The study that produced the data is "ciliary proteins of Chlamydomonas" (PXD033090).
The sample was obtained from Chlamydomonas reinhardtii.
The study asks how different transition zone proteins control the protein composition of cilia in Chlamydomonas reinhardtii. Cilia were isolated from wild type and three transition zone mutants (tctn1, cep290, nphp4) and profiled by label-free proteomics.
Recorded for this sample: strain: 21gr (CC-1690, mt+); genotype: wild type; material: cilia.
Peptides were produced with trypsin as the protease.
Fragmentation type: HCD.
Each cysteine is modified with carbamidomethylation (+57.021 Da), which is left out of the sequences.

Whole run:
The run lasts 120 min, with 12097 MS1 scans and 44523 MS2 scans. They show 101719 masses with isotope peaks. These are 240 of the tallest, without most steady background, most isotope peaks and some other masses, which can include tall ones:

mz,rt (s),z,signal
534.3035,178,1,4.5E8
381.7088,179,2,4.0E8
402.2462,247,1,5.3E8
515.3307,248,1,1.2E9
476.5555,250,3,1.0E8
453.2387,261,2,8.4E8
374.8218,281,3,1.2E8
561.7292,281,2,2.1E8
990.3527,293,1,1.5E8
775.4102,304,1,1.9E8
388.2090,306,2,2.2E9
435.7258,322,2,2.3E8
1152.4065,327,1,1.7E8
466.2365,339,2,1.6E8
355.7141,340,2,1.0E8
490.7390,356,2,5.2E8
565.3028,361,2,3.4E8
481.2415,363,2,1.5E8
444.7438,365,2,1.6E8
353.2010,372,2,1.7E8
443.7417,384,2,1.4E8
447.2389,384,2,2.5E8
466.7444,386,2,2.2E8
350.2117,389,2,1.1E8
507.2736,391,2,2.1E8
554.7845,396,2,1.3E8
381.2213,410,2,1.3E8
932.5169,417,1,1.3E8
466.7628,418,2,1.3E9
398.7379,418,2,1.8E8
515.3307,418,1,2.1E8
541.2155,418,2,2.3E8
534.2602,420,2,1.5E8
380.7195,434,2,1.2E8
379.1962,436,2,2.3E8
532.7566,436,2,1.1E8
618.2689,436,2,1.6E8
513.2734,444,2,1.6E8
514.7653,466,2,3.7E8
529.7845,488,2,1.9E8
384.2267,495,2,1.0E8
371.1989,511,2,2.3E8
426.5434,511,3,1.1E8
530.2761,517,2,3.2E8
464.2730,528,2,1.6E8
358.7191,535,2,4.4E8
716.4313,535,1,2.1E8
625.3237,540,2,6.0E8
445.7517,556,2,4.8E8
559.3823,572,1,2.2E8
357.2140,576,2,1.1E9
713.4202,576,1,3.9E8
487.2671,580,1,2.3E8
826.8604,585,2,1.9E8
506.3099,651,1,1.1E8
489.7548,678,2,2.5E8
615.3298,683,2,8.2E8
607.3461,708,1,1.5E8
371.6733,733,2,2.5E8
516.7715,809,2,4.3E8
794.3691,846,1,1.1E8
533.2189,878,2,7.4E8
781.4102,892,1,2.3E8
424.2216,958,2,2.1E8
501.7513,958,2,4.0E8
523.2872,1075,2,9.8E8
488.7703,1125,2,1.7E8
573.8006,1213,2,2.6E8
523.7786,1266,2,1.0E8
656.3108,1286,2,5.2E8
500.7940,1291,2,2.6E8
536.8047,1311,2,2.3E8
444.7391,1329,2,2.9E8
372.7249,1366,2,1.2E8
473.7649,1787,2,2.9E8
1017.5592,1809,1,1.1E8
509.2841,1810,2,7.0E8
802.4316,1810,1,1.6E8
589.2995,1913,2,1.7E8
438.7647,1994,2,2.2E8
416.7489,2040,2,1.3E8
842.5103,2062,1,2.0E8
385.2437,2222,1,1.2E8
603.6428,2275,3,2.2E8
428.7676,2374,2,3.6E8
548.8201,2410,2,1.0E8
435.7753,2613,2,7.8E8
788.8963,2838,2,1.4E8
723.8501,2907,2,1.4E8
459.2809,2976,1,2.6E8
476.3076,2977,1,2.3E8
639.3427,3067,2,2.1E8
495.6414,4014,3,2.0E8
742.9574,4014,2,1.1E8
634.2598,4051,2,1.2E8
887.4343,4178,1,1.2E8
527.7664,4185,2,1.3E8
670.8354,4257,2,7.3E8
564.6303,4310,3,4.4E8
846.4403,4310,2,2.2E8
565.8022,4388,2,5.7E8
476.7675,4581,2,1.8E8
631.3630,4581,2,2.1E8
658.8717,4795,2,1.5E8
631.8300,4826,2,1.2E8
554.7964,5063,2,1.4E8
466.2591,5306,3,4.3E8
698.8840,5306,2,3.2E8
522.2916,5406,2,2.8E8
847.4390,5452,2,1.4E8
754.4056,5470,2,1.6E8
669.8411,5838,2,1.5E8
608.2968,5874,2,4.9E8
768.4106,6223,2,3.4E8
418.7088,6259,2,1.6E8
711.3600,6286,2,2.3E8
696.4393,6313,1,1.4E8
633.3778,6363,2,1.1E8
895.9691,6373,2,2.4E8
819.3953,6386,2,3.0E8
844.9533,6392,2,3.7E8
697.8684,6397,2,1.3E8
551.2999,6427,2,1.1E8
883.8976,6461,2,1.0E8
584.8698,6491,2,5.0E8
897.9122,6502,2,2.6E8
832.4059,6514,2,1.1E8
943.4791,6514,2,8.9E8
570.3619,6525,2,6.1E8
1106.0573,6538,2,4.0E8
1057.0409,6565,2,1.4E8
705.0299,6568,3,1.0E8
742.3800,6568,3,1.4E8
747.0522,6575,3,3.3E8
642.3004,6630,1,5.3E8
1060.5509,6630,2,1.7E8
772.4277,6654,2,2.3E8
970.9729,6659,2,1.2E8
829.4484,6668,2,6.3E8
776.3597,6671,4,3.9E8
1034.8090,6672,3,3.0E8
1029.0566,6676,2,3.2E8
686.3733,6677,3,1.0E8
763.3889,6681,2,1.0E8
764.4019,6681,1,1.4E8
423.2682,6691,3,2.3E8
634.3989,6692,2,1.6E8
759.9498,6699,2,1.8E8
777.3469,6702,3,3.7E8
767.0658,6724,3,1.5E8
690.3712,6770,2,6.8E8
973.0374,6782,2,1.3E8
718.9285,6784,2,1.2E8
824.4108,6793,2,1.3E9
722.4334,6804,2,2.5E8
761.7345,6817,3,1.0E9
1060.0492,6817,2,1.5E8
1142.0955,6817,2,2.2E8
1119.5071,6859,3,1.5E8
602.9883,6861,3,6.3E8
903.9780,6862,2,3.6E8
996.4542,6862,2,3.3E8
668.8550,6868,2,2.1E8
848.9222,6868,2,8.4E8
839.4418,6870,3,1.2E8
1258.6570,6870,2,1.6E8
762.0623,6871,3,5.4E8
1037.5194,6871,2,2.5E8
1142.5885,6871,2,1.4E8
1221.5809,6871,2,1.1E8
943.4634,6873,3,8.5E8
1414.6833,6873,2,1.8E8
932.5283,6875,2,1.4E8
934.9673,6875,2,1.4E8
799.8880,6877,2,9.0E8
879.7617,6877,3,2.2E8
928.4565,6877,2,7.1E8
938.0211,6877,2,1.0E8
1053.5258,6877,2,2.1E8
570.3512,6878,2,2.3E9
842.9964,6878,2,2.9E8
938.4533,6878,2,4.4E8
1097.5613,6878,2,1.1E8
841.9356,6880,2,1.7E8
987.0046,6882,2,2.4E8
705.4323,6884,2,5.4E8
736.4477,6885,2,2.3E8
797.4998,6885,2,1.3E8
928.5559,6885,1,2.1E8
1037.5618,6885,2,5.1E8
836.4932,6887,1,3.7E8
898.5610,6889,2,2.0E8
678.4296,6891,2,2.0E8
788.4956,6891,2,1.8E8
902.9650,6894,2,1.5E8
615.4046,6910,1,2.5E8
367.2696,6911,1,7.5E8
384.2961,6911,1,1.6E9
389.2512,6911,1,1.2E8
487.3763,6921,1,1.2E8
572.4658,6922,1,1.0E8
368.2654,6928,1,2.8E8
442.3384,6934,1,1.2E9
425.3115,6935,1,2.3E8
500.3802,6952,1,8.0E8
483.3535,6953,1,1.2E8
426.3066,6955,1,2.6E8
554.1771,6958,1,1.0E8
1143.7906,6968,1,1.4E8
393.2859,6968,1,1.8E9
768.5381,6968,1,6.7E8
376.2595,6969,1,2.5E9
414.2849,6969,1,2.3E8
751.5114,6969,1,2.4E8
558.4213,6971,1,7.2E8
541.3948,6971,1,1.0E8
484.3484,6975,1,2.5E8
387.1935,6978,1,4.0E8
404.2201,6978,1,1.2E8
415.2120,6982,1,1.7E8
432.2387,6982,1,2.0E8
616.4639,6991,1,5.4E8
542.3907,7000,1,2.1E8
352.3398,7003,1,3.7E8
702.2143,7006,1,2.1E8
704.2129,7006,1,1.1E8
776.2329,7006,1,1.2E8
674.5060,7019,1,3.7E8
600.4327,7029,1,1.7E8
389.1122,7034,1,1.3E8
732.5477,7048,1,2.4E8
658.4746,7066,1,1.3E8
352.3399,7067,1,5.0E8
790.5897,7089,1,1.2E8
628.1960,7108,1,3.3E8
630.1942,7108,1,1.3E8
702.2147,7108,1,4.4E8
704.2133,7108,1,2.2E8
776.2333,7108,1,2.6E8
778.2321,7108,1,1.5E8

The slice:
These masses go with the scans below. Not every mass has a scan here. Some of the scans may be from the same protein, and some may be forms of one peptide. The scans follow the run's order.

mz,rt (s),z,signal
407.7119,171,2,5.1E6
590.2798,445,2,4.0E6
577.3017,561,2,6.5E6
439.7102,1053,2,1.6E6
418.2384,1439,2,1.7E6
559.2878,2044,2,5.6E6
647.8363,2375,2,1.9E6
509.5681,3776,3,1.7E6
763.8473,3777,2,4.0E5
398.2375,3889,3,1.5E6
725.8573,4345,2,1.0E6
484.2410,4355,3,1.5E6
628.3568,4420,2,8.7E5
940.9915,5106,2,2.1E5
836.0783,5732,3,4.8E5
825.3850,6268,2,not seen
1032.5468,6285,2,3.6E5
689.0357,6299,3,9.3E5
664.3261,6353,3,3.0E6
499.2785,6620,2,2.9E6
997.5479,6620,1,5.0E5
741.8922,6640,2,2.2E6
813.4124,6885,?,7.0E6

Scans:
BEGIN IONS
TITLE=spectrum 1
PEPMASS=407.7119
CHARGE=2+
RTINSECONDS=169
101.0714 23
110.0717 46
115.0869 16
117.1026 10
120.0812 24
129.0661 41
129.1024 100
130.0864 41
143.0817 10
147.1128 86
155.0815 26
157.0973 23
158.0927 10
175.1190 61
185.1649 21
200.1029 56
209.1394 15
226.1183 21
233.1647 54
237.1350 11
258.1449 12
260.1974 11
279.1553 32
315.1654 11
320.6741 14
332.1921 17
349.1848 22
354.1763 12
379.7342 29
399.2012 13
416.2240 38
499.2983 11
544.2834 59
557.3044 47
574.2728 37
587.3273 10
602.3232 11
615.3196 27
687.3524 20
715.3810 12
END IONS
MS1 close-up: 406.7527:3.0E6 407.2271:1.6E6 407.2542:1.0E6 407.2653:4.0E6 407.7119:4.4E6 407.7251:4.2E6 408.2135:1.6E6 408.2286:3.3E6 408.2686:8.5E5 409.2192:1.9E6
Proposed peptide: GAAAGAPGSR 0.99
Identified fragments:
  175.1190 y1
  416.2240 y4
  544.2834 y6
  615.3196 y7
  129.0661 b2
  200.1029 b3
  399.2012 b6
  158.0927 y1-NH3
  101.0714 a2
  226.1183 internal GAP

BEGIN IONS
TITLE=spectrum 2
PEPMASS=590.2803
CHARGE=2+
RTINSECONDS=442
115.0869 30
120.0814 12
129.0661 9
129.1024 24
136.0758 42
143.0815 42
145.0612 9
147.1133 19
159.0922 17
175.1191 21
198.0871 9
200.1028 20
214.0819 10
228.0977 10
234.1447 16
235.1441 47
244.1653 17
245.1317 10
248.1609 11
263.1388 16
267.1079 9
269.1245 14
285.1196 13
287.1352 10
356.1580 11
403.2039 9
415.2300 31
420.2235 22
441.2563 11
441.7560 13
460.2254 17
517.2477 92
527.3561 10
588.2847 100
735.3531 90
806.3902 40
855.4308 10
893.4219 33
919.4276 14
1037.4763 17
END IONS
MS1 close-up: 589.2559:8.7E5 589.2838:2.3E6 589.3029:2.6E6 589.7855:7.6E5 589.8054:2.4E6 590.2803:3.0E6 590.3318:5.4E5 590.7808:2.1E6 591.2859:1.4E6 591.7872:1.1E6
Proposed peptide: AAGSSAFAGGGGGGR 0.99
Identified fragments:
  175.1191 y1
  403.2039 y5
  460.2254 y6
  517.2477 y7
  588.2847 y8
  735.3531 y9
  806.3902 y10
  893.4219 y11
  1037.4763 y13
  143.0815 b2
  200.1028 b3
  287.1352 b4
  269.1245 b4-H2O
  356.1580 b5-H2O
  115.0869 a2
  129.0661 internal AG
  145.0612 internal GS
  120.0814 immonium F

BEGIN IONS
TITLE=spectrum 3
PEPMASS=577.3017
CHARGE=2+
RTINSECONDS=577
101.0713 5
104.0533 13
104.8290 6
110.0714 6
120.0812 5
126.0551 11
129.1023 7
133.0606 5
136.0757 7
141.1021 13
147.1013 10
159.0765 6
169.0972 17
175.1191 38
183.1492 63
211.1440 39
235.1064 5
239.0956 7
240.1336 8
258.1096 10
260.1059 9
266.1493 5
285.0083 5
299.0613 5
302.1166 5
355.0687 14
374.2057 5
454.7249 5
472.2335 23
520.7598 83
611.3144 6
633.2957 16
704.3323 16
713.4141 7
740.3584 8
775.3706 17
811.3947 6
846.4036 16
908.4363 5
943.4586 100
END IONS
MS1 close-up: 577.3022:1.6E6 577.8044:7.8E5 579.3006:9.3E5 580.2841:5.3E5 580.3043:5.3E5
Proposed peptide: LPPAAAGSAQDR 0.99
Identified fragments:
  175.1191 y1
  633.2957 y6
  704.3323 y7
  775.3706 y8
  846.4036 y9
  943.4586 y10
  472.2335 y10++
  520.7598 y11++
  211.1440 b2
  183.1492 a2
  141.1021 internal PA-CO
  159.0765 internal SA
  169.0972 internal PA
  240.1336 internal PAA
  266.1493 internal PPA
  101.0713 immonium Q

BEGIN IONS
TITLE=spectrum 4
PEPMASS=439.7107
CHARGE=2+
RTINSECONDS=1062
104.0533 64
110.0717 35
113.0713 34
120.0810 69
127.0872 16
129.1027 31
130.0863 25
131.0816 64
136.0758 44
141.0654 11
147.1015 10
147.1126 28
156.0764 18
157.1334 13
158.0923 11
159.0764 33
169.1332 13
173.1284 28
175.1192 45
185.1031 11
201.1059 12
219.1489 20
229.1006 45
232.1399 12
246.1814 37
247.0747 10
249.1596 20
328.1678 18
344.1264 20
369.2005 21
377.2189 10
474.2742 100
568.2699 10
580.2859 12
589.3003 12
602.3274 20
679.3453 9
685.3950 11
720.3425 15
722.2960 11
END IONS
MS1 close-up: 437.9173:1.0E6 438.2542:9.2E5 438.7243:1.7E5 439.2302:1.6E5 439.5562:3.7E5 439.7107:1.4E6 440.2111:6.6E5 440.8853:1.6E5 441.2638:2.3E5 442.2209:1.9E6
Proposed peptide: GTMDPMVK 0.99
Identified fragments:
  147.1126 y1
  246.1814 y2
  377.2189 y3
  474.2742 y4
  589.3003 y5
  720.3425 y6
  159.0764 b2
  129.1027 y1-H2O
  130.0863 y1-NH3
  141.0654 b2-H2O
  131.0816 a2
  328.1678 internal PMV
  344.1264 internal MDP
  104.0533 immonium M

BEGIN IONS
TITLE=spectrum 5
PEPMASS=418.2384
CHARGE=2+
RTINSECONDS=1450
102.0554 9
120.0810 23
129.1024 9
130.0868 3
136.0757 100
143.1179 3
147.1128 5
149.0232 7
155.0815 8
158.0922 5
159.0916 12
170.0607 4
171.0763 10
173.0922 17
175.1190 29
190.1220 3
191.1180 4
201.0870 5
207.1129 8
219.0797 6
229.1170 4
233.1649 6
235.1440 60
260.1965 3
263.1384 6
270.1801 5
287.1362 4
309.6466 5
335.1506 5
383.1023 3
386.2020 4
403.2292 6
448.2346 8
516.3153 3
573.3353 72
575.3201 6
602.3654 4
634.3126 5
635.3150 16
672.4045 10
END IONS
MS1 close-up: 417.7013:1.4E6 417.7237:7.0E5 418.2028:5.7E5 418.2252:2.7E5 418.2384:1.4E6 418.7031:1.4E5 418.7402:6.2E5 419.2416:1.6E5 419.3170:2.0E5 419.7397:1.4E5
Proposed peptide: YVGLVER 0.99
Identified fragments:
  175.1190 y1
  403.2292 y3
  516.3153 y4
  573.3353 y5
  672.4045 y6
  263.1384 b2
  158.0922 y1-NH3
  287.1362 y2-NH3
  386.2020 y3-NH3
  235.1440 a2
  229.1170 internal VE
  270.1801 internal VGL
  102.0554 immonium E
  136.0757 immonium Y

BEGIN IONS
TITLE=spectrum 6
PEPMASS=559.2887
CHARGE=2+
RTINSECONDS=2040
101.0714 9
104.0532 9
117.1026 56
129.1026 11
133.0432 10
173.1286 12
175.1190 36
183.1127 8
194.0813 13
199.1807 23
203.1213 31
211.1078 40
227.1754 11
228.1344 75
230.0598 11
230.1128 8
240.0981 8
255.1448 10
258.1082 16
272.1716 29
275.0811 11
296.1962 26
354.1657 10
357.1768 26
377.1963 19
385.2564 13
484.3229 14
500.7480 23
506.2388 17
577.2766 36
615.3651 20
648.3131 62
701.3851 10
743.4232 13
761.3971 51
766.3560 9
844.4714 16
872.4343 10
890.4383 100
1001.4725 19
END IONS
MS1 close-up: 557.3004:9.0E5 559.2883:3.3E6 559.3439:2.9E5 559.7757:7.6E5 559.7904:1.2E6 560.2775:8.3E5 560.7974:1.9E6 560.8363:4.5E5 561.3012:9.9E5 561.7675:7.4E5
Proposed peptide: VQELAAEMAR 0.99
Identified fragments:
  175.1190 y1
  377.1963 y3
  506.2388 y4
  577.2766 y5
  648.3131 y6
  761.3971 y7
  890.4383 y8
  228.1344 b2
  357.1768 b3
  1001.4725 y9-NH3
  500.7480 y9-H2O++
  211.1078 b2-NH3
  230.1128 internal QE-CO
  240.0981 internal QE-H2O
  258.1082 internal QE
  101.0714 immonium Q
  104.0532 immonium M

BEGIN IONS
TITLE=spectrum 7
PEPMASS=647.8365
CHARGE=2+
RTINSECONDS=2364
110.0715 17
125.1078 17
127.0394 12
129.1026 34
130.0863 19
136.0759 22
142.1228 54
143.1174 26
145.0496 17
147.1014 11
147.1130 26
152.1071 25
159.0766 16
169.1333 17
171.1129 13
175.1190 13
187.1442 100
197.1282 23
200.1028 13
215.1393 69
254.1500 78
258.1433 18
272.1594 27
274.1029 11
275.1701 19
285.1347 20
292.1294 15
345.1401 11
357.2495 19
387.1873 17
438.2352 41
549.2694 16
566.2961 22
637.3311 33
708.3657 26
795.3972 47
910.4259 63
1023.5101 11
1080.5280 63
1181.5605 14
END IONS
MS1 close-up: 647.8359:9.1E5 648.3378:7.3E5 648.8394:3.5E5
Proposed peptide: LTGLDSAAQYQK 0.99
Identified fragments:
  147.1130 y1
  275.1701 y2
  438.2352 y3
  566.2961 y4
  637.3311 y5
  708.3657 y6
  795.3972 y7
  910.4259 y8
  1023.5101 y9
  1080.5280 y10
  215.1393 b2
  272.1594 b3
  129.1026 y1-H2O
  130.0863 y1-NH3
  258.1433 y2-NH3
  549.2694 y4-NH3
  197.1282 b2-H2O
  254.1500 b3-H2O
  187.1442 a2
  143.1174 internal GL-CO
  159.0766 internal TG
  171.1129 internal GL
  200.1028 internal AQ
  274.1029 internal DSA
  292.1294 internal QY
  345.1401 internal DSAA
  387.1873 internal TGLD
  136.0759 immonium Y

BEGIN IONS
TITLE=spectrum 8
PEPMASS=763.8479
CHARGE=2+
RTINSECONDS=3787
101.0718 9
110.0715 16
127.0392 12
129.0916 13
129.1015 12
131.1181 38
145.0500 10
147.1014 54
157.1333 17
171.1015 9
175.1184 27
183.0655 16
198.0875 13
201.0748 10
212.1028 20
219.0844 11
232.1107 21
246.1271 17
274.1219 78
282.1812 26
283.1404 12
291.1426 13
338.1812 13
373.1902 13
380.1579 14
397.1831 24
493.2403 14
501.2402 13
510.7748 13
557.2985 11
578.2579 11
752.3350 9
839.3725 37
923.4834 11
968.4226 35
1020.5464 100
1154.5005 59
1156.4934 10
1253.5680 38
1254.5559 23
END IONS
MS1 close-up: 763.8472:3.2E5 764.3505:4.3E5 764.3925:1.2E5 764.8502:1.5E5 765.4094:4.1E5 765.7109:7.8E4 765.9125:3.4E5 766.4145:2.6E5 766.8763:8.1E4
Proposed peptide: LCVWESNHYYR 0.99
Identified fragments:
  175.1184 y1
  338.1812 y2
  501.2402 y3
  839.3725 y6
  968.4226 y7
  1154.5005 y8
  1253.5680 y9
  274.1219 b2
  373.1902 b3
  246.1271 a2
  110.0715 immonium H

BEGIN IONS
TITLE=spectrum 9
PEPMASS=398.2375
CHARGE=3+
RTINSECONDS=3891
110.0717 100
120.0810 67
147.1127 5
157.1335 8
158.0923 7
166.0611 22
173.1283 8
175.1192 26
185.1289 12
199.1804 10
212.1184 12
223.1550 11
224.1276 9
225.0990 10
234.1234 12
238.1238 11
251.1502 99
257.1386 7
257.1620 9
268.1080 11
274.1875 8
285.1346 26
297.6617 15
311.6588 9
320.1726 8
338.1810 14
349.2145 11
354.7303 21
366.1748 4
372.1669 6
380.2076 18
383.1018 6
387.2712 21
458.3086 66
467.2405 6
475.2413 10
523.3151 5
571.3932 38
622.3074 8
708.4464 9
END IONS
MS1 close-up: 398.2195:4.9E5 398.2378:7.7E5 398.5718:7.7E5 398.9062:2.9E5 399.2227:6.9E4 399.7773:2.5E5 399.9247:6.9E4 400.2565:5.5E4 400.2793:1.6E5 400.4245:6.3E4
Proposed peptide: FHSLHLALVR 0.99
Identified fragments:
  175.1192 y1
  274.1875 y2
  387.2712 y3
  458.3086 y4
  571.3932 y5
  708.4464 y6
  354.7303 y6++
  523.3151 y9++
  349.2145 y9+++
  285.1346 b2
  372.1669 b3
  622.3074 b5
  311.6588 b5++
  158.0923 y1-NH3
  257.1620 y2-NH3
  467.2405 b4-H2O
  234.1234 b4-H2O++
  257.1386 a2
  157.1335 internal LA-CO
  185.1289 internal LA
  223.1550 internal LH-CO
  225.0990 internal HS
  251.1502 internal LH
  320.1726 internal HSL-H2O
  338.1810 internal HSL
  475.2413 internal HSLH
  110.0717 immonium H
  120.0810 immonium F

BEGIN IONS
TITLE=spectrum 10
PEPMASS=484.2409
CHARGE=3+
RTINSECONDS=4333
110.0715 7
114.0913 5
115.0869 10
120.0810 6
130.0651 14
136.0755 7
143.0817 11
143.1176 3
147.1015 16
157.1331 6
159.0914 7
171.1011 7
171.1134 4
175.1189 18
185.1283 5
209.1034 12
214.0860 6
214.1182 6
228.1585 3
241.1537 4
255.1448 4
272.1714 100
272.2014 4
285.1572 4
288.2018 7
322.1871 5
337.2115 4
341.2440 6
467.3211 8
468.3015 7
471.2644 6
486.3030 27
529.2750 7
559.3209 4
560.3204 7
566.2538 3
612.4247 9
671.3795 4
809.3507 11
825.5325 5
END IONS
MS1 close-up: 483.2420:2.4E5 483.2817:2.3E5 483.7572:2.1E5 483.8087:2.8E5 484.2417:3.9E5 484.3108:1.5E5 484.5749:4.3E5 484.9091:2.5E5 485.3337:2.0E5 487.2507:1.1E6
Proposed peptide: AHLEDWGLAADPR 0.99
Identified fragments:
  175.1189 y1
  272.1714 y2
  529.2750 y5
  209.1034 b2
  322.1871 b3
  566.2538 b5
  809.3507 b7
  255.1448 y2-NH3
  115.0869 internal AA-CO
  143.0817 internal AA
  143.1176 internal GL-CO
  157.1331 internal LA-CO
  171.1134 internal GL
  185.1283 internal LA
  110.0715 immonium H
  159.0914 immonium W

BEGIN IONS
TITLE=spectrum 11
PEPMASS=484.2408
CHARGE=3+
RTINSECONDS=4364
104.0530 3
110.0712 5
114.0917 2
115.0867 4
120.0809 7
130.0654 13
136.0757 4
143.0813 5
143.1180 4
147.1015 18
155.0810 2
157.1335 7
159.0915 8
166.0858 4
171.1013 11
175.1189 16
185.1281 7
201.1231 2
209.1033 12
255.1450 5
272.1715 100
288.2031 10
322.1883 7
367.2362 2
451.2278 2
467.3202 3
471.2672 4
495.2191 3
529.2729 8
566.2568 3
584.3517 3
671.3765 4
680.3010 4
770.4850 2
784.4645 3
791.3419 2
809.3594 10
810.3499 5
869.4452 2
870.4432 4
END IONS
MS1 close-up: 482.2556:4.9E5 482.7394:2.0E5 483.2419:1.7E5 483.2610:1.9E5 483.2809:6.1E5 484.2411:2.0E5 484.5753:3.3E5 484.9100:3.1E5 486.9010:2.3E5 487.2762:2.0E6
The same precursor as scan 10. Shared peaks include that scan's b2, b3, b5, b7, y1, y2 and y5.
Proposed peptide: AHLEDWGLAADPR 0.99
Identified fragments:
  175.1189 y1
  272.1715 y2
  529.2729 y5
  209.1033 b2
  322.1883 b3
  451.2278 b4
  566.2568 b5
  809.3594 b7
  255.1450 y2-NH3
  791.3419 b7-H2O
  115.0867 internal AA-CO
  143.0813 internal AA
  157.1335 internal LA-CO
  185.1281 internal LA
  495.2191 internal HLED
  110.0712 immonium H
  159.0915 immonium W

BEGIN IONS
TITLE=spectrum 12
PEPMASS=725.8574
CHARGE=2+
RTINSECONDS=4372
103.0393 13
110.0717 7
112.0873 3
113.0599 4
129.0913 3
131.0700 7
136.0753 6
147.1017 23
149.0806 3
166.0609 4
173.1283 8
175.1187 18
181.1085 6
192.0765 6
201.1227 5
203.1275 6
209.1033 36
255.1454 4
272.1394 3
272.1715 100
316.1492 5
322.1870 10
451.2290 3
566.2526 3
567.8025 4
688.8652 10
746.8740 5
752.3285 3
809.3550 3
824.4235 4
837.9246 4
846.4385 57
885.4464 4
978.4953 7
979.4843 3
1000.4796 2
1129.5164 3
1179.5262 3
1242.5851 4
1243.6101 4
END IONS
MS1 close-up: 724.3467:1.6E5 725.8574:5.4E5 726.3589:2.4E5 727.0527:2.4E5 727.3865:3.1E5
The same neutral mass as scan 11, in a different charge state and at about the same time. The peaks in common include scan 11's b2, b3, b4, b5, b7, y1 and y2.
Proposed peptide: AHLEDWGLAADPR 0.99
Identified fragments:
  175.1187 y1
  272.1715 y2
  885.4464 y8
  1000.4796 y9
  1129.5164 y10
  209.1033 b2
  322.1870 b3
  451.2290 b4
  566.2526 b5
  752.3285 b6
  809.3550 b7
  1179.5262 b11
  255.1454 y2-NH3
  181.1085 a2
  110.0717 immonium H
  112.0873 immonium R-NH3

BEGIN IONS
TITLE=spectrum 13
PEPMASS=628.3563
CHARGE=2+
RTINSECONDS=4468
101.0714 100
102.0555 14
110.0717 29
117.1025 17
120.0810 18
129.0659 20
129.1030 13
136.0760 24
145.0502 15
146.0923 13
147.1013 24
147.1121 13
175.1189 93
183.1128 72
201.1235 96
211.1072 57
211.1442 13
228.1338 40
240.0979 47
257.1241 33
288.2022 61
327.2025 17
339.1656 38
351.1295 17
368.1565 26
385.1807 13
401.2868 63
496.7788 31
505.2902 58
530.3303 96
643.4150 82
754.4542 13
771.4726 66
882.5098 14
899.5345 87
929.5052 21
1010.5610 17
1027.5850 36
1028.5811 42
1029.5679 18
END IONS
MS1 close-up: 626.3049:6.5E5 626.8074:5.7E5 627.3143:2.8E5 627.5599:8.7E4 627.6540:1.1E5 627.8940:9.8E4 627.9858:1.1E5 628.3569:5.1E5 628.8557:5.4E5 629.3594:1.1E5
Proposed peptide: EVQQQIELLR 0.99
Identified fragments:
  175.1189 y1
  288.2022 y2
  401.2868 y3
  530.3303 y4
  643.4150 y5
  771.4726 y6
  899.5345 y7
  1027.5850 y8
  882.5098 y7-NH3
  1010.5610 y8-NH3
  505.2902 y8-H2O++
  211.1072 b2-H2O
  339.1656 b3-H2O
  102.0555 a1
  201.1235 a2
  228.1338 internal VQ
  257.1241 internal QQ
  385.1807 internal QQQ
  101.0714 immonium Q
  1028.5811 y8 13C

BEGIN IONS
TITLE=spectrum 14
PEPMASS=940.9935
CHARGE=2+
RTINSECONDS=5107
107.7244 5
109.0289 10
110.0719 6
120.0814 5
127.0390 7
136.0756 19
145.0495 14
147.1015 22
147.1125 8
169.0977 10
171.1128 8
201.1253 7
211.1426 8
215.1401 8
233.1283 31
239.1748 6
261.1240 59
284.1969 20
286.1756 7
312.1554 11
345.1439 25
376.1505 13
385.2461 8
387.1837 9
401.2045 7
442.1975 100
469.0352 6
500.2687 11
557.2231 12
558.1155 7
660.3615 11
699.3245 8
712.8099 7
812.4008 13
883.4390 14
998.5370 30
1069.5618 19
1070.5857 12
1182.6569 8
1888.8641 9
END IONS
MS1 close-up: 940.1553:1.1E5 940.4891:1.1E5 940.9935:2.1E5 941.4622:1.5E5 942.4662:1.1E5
Proposed peptide: GGASAFAHLAPQQVASGGVR 0.60; none of these 0.40
Identified fragments:
  998.5370 y10
  1069.5618 y11
  1182.6569 y12
  660.3615 y13++
  699.3245 b8
  812.4008 b9
  883.4390 b10
  110.0719 immonium H
  120.0814 immonium F

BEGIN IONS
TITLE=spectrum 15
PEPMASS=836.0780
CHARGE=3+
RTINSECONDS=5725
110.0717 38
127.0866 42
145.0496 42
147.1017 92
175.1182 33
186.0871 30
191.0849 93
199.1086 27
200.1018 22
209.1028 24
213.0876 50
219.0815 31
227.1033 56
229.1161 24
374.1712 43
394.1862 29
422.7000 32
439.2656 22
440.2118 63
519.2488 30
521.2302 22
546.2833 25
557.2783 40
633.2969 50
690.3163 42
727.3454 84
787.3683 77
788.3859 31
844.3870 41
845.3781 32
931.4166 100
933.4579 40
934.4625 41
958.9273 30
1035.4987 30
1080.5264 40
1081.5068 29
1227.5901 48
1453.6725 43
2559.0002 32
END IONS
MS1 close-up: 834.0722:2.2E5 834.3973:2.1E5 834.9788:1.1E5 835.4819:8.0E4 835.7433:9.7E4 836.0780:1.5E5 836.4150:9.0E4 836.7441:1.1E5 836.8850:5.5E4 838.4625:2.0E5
Proposed peptide: NAPDLNPAGGGGVAGNVISGPGGGGGGGSGK as its M+1 isotope 0.60; none of these 0.40
Identified fragments:
  519.2488 y7
  633.2969 y9
  690.3163 y10
  787.3683 y11
  394.1862 y11++
  844.3870 y12
  422.7000 y12++
  931.4166 y13
  186.0871 b2
  440.2118 internal PDLN

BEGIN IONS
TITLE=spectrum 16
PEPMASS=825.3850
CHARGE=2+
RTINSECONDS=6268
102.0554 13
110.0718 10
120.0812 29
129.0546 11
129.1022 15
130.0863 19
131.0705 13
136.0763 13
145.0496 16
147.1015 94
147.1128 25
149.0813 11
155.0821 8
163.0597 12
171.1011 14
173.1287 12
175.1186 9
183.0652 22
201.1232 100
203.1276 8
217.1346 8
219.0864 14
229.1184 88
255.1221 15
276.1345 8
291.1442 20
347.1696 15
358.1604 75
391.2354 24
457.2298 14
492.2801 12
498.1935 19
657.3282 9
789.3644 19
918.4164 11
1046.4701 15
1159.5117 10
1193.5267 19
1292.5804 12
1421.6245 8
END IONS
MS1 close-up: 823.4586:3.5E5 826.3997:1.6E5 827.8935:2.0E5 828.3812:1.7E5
Proposed peptide: DLEVFQEHCTPFK 0.99
Identified fragments:
  147.1128 y1
  391.2354 y3
  492.2801 y4
  789.3644 y6
  918.4164 y7
  1046.4701 y8
  1193.5267 y9
  229.1184 b2
  358.1604 b3
  457.2298 b4
  129.1022 y1-H2O
  130.0863 y1-NH3
  201.1232 a2
  276.1345 internal FQ
  102.0554 immonium E
  110.0718 immonium H
  120.0812 immonium F

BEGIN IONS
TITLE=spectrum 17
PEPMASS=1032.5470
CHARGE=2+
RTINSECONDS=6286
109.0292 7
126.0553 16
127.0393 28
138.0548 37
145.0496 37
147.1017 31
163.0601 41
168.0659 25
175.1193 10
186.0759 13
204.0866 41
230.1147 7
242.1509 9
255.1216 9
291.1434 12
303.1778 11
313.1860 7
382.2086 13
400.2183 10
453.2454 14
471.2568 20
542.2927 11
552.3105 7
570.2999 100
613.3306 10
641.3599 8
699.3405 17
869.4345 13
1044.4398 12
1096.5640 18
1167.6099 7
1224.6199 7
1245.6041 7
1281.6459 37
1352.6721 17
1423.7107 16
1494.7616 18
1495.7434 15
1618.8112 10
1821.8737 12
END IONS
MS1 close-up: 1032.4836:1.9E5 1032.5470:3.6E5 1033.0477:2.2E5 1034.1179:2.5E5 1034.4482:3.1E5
Proposed peptide: SAAVAAVAAAGGAGAVAVEPPSGGR 0.99
Identified fragments:
  175.1193 y1
  570.2999 y6
  699.3405 y7
  869.4345 y9
  1167.6099 y13
  1224.6199 y14
  1281.6459 y15
  1352.6721 y16
  1423.7107 y17
  230.1147 b3
  400.2183 b5
  471.2568 b6
  641.3599 b8
  1096.5640 b15
  1494.7616 b19
  382.2086 b5-H2O
  453.2454 b6-H2O
  552.3105 b7-H2O
  242.1509 internal AAV
  313.1860 internal AAVA

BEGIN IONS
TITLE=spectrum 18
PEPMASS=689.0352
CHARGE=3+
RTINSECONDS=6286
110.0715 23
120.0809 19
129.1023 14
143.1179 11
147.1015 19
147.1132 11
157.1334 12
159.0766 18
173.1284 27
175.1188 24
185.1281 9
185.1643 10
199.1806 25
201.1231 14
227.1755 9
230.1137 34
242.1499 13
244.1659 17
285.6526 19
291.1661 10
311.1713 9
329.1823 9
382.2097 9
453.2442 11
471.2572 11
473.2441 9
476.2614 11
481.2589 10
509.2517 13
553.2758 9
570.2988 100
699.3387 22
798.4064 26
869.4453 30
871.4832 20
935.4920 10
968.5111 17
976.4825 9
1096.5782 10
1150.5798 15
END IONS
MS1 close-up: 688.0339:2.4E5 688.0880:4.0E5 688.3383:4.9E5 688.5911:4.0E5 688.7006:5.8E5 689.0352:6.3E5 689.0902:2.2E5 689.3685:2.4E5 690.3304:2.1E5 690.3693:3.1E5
Proposed peptide: SAAVAAVAAAGGAGAVAVEPPSGGR as its M+1 isotope 0.99
Identified fragments:
  175.1188 y1
  473.2441 y5
  570.2988 y6
  285.6526 y6++
  699.3387 y7
  798.4064 y8
  869.4453 y9
  159.0766 b2
  230.1137 b3
  329.1823 b4
  471.2572 b6
  968.5111 b13
  1096.5782 b15
  553.2758 y6-NH3
  1150.5798 y13-NH3
  311.1713 b4-H2O
  382.2097 b5-H2O
  453.2442 b6-H2O
  242.1499 internal AAV

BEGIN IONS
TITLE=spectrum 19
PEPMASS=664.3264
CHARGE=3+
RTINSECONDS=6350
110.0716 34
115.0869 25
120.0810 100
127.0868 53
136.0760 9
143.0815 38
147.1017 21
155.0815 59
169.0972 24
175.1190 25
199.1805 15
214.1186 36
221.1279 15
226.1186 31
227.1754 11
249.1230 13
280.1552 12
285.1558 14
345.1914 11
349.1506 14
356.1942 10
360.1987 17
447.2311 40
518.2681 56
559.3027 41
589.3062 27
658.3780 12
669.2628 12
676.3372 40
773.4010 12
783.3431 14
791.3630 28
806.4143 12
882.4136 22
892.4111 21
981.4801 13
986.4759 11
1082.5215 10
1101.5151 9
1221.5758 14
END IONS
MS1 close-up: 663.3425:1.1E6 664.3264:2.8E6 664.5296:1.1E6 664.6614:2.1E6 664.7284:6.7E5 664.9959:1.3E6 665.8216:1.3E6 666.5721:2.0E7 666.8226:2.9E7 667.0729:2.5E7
Proposed peptide: GPAFFLHSELTDSAASGQR 0.99
Identified fragments:
  175.1190 y1
  360.1987 y3
  447.2311 y4
  518.2681 y5
  589.3062 y6
  676.3372 y7
  791.3630 y8
  892.4111 y9
  1221.5758 y12
  155.0815 b2
  226.1186 b3
  986.4759 b9
  127.0868 a2
  115.0869 internal AA-CO
  143.0815 internal AA
  169.0972 internal PA
  110.0716 immonium H
  120.0810 immonium F

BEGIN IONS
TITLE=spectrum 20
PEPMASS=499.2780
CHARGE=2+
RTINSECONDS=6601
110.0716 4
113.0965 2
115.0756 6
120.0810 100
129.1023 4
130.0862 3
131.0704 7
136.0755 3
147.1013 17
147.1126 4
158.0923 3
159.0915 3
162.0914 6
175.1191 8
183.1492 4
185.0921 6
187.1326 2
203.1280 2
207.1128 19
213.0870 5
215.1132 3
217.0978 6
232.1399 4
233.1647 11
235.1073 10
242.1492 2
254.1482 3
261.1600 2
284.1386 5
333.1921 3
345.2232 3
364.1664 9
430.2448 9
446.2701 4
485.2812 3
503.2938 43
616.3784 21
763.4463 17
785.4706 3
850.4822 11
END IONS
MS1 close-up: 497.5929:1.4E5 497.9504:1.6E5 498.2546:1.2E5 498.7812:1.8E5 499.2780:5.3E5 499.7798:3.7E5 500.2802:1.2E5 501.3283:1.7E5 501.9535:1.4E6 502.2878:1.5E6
Proposed peptide: FSFLGTIGR 0.99
Identified fragments:
  175.1191 y1
  232.1399 y2
  345.2232 y3
  446.2701 y4
  503.2938 y5
  616.3784 y6
  763.4463 y7
  850.4822 y8
  235.1073 b2
  158.0923 y1-NH3
  215.1132 y2-NH3
  485.2812 y5-H2O
  217.0978 b2-H2O
  364.1664 b3-H2O
  207.1128 a2
  233.1647 internal FL-CO
  261.1600 internal FL
  120.0810 immonium F

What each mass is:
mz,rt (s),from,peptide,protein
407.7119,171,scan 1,GAAAGAPGSR,Ion transport domain-containing protein (A0A2K3DEN8)
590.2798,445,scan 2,AAGSSAFAGGGGGGR,Ion transport domain-containing protein (A0A2K3DEN8)
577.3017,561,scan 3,LPPAAAGSAQDR,Ion transport domain-containing protein (A0A2K3DEN8)
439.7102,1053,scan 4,GTMDPMVK,Ion transport domain-containing protein (A0A2K3DEN8)
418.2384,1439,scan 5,YVGLVER,Ion transport domain-containing protein (A0A2K3DEN8)
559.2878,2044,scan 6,VQELAAEMAR,Ion transport domain-containing protein (A0A2K3DEN8)
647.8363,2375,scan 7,LTGLDSAAQYQK,Ion transport domain-containing protein (A0A2K3DEN8)
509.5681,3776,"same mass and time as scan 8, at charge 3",LCVWESNHYYR,Ion transport domain-containing protein (A0A2K3DEN8)
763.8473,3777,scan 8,LCVWESNHYYR,Ion transport domain-containing protein (A0A2K3DEN8)
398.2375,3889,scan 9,FHSLHLALVR,Ion transport domain-containing protein (A0A2K3DEN8)
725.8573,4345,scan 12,AHLEDWGLAADPR,Ion transport domain-containing protein (A0A2K3DEN8)
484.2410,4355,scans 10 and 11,AHLEDWGLAADPR,Ion transport domain-containing protein (A0A2K3DEN8)
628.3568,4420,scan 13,EVQQQIELLR,Ion transport domain-containing protein (A0A2K3DEN8)
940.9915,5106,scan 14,GGASAFAHLAPQQVASGGVR (uncertain),"Ion transport domain-containing protein (A0A2K3DEN8), if the peptide is right"
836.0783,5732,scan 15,NAPDLNPAGGGGVAGNVISGPGGGGGGGSGK as its M+1 isotope (uncertain),"Ion transport domain-containing protein (A0A2K3DEN8), if the peptide is right"
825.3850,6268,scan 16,DLEVFQEHCTPFK,Ion transport domain-containing protein (A0A2K3DEN8)
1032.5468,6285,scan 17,SAAVAAVAAAGGAGAVAVEPPSGGR,Ion transport domain-containing protein (A0A2K3DEN8)
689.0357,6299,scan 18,SAAVAAVAAAGGAGAVAVEPPSGGR as its M+1 isotope,Ion transport domain-containing protein (A0A2K3DEN8)
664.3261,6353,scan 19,GPAFFLHSELTDSAASGQR,Ion transport domain-containing protein (A0A2K3DEN8)
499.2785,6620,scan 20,FSFLGTIGR,Ion transport domain-containing protein (A0A2K3DEN8)
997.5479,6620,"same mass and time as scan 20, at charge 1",FSFLGTIGR,Ion transport domain-containing protein (A0A2K3DEN8)
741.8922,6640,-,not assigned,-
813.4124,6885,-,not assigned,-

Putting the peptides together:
- Scans 1, 2, 3, 4, 5, 6, 7, 8, 9, 10, 11, 12, 13, 16, 17, 18, 19 and 20: 15 peptides of Ion transport domain-containing protein (CHLRE_09g397142v5, A0A2K3DEN8). These scans cover residues 248-272, 365-379, 449-461, 507-525, 601-611, 716-725, 914-923, 933-939, 1019-1026, 1378-1387, 1485-1496, 1673-1693, 1753-1765 and 1833-1842 of its 2340 residues. Scans 14 and 15 may belong here too.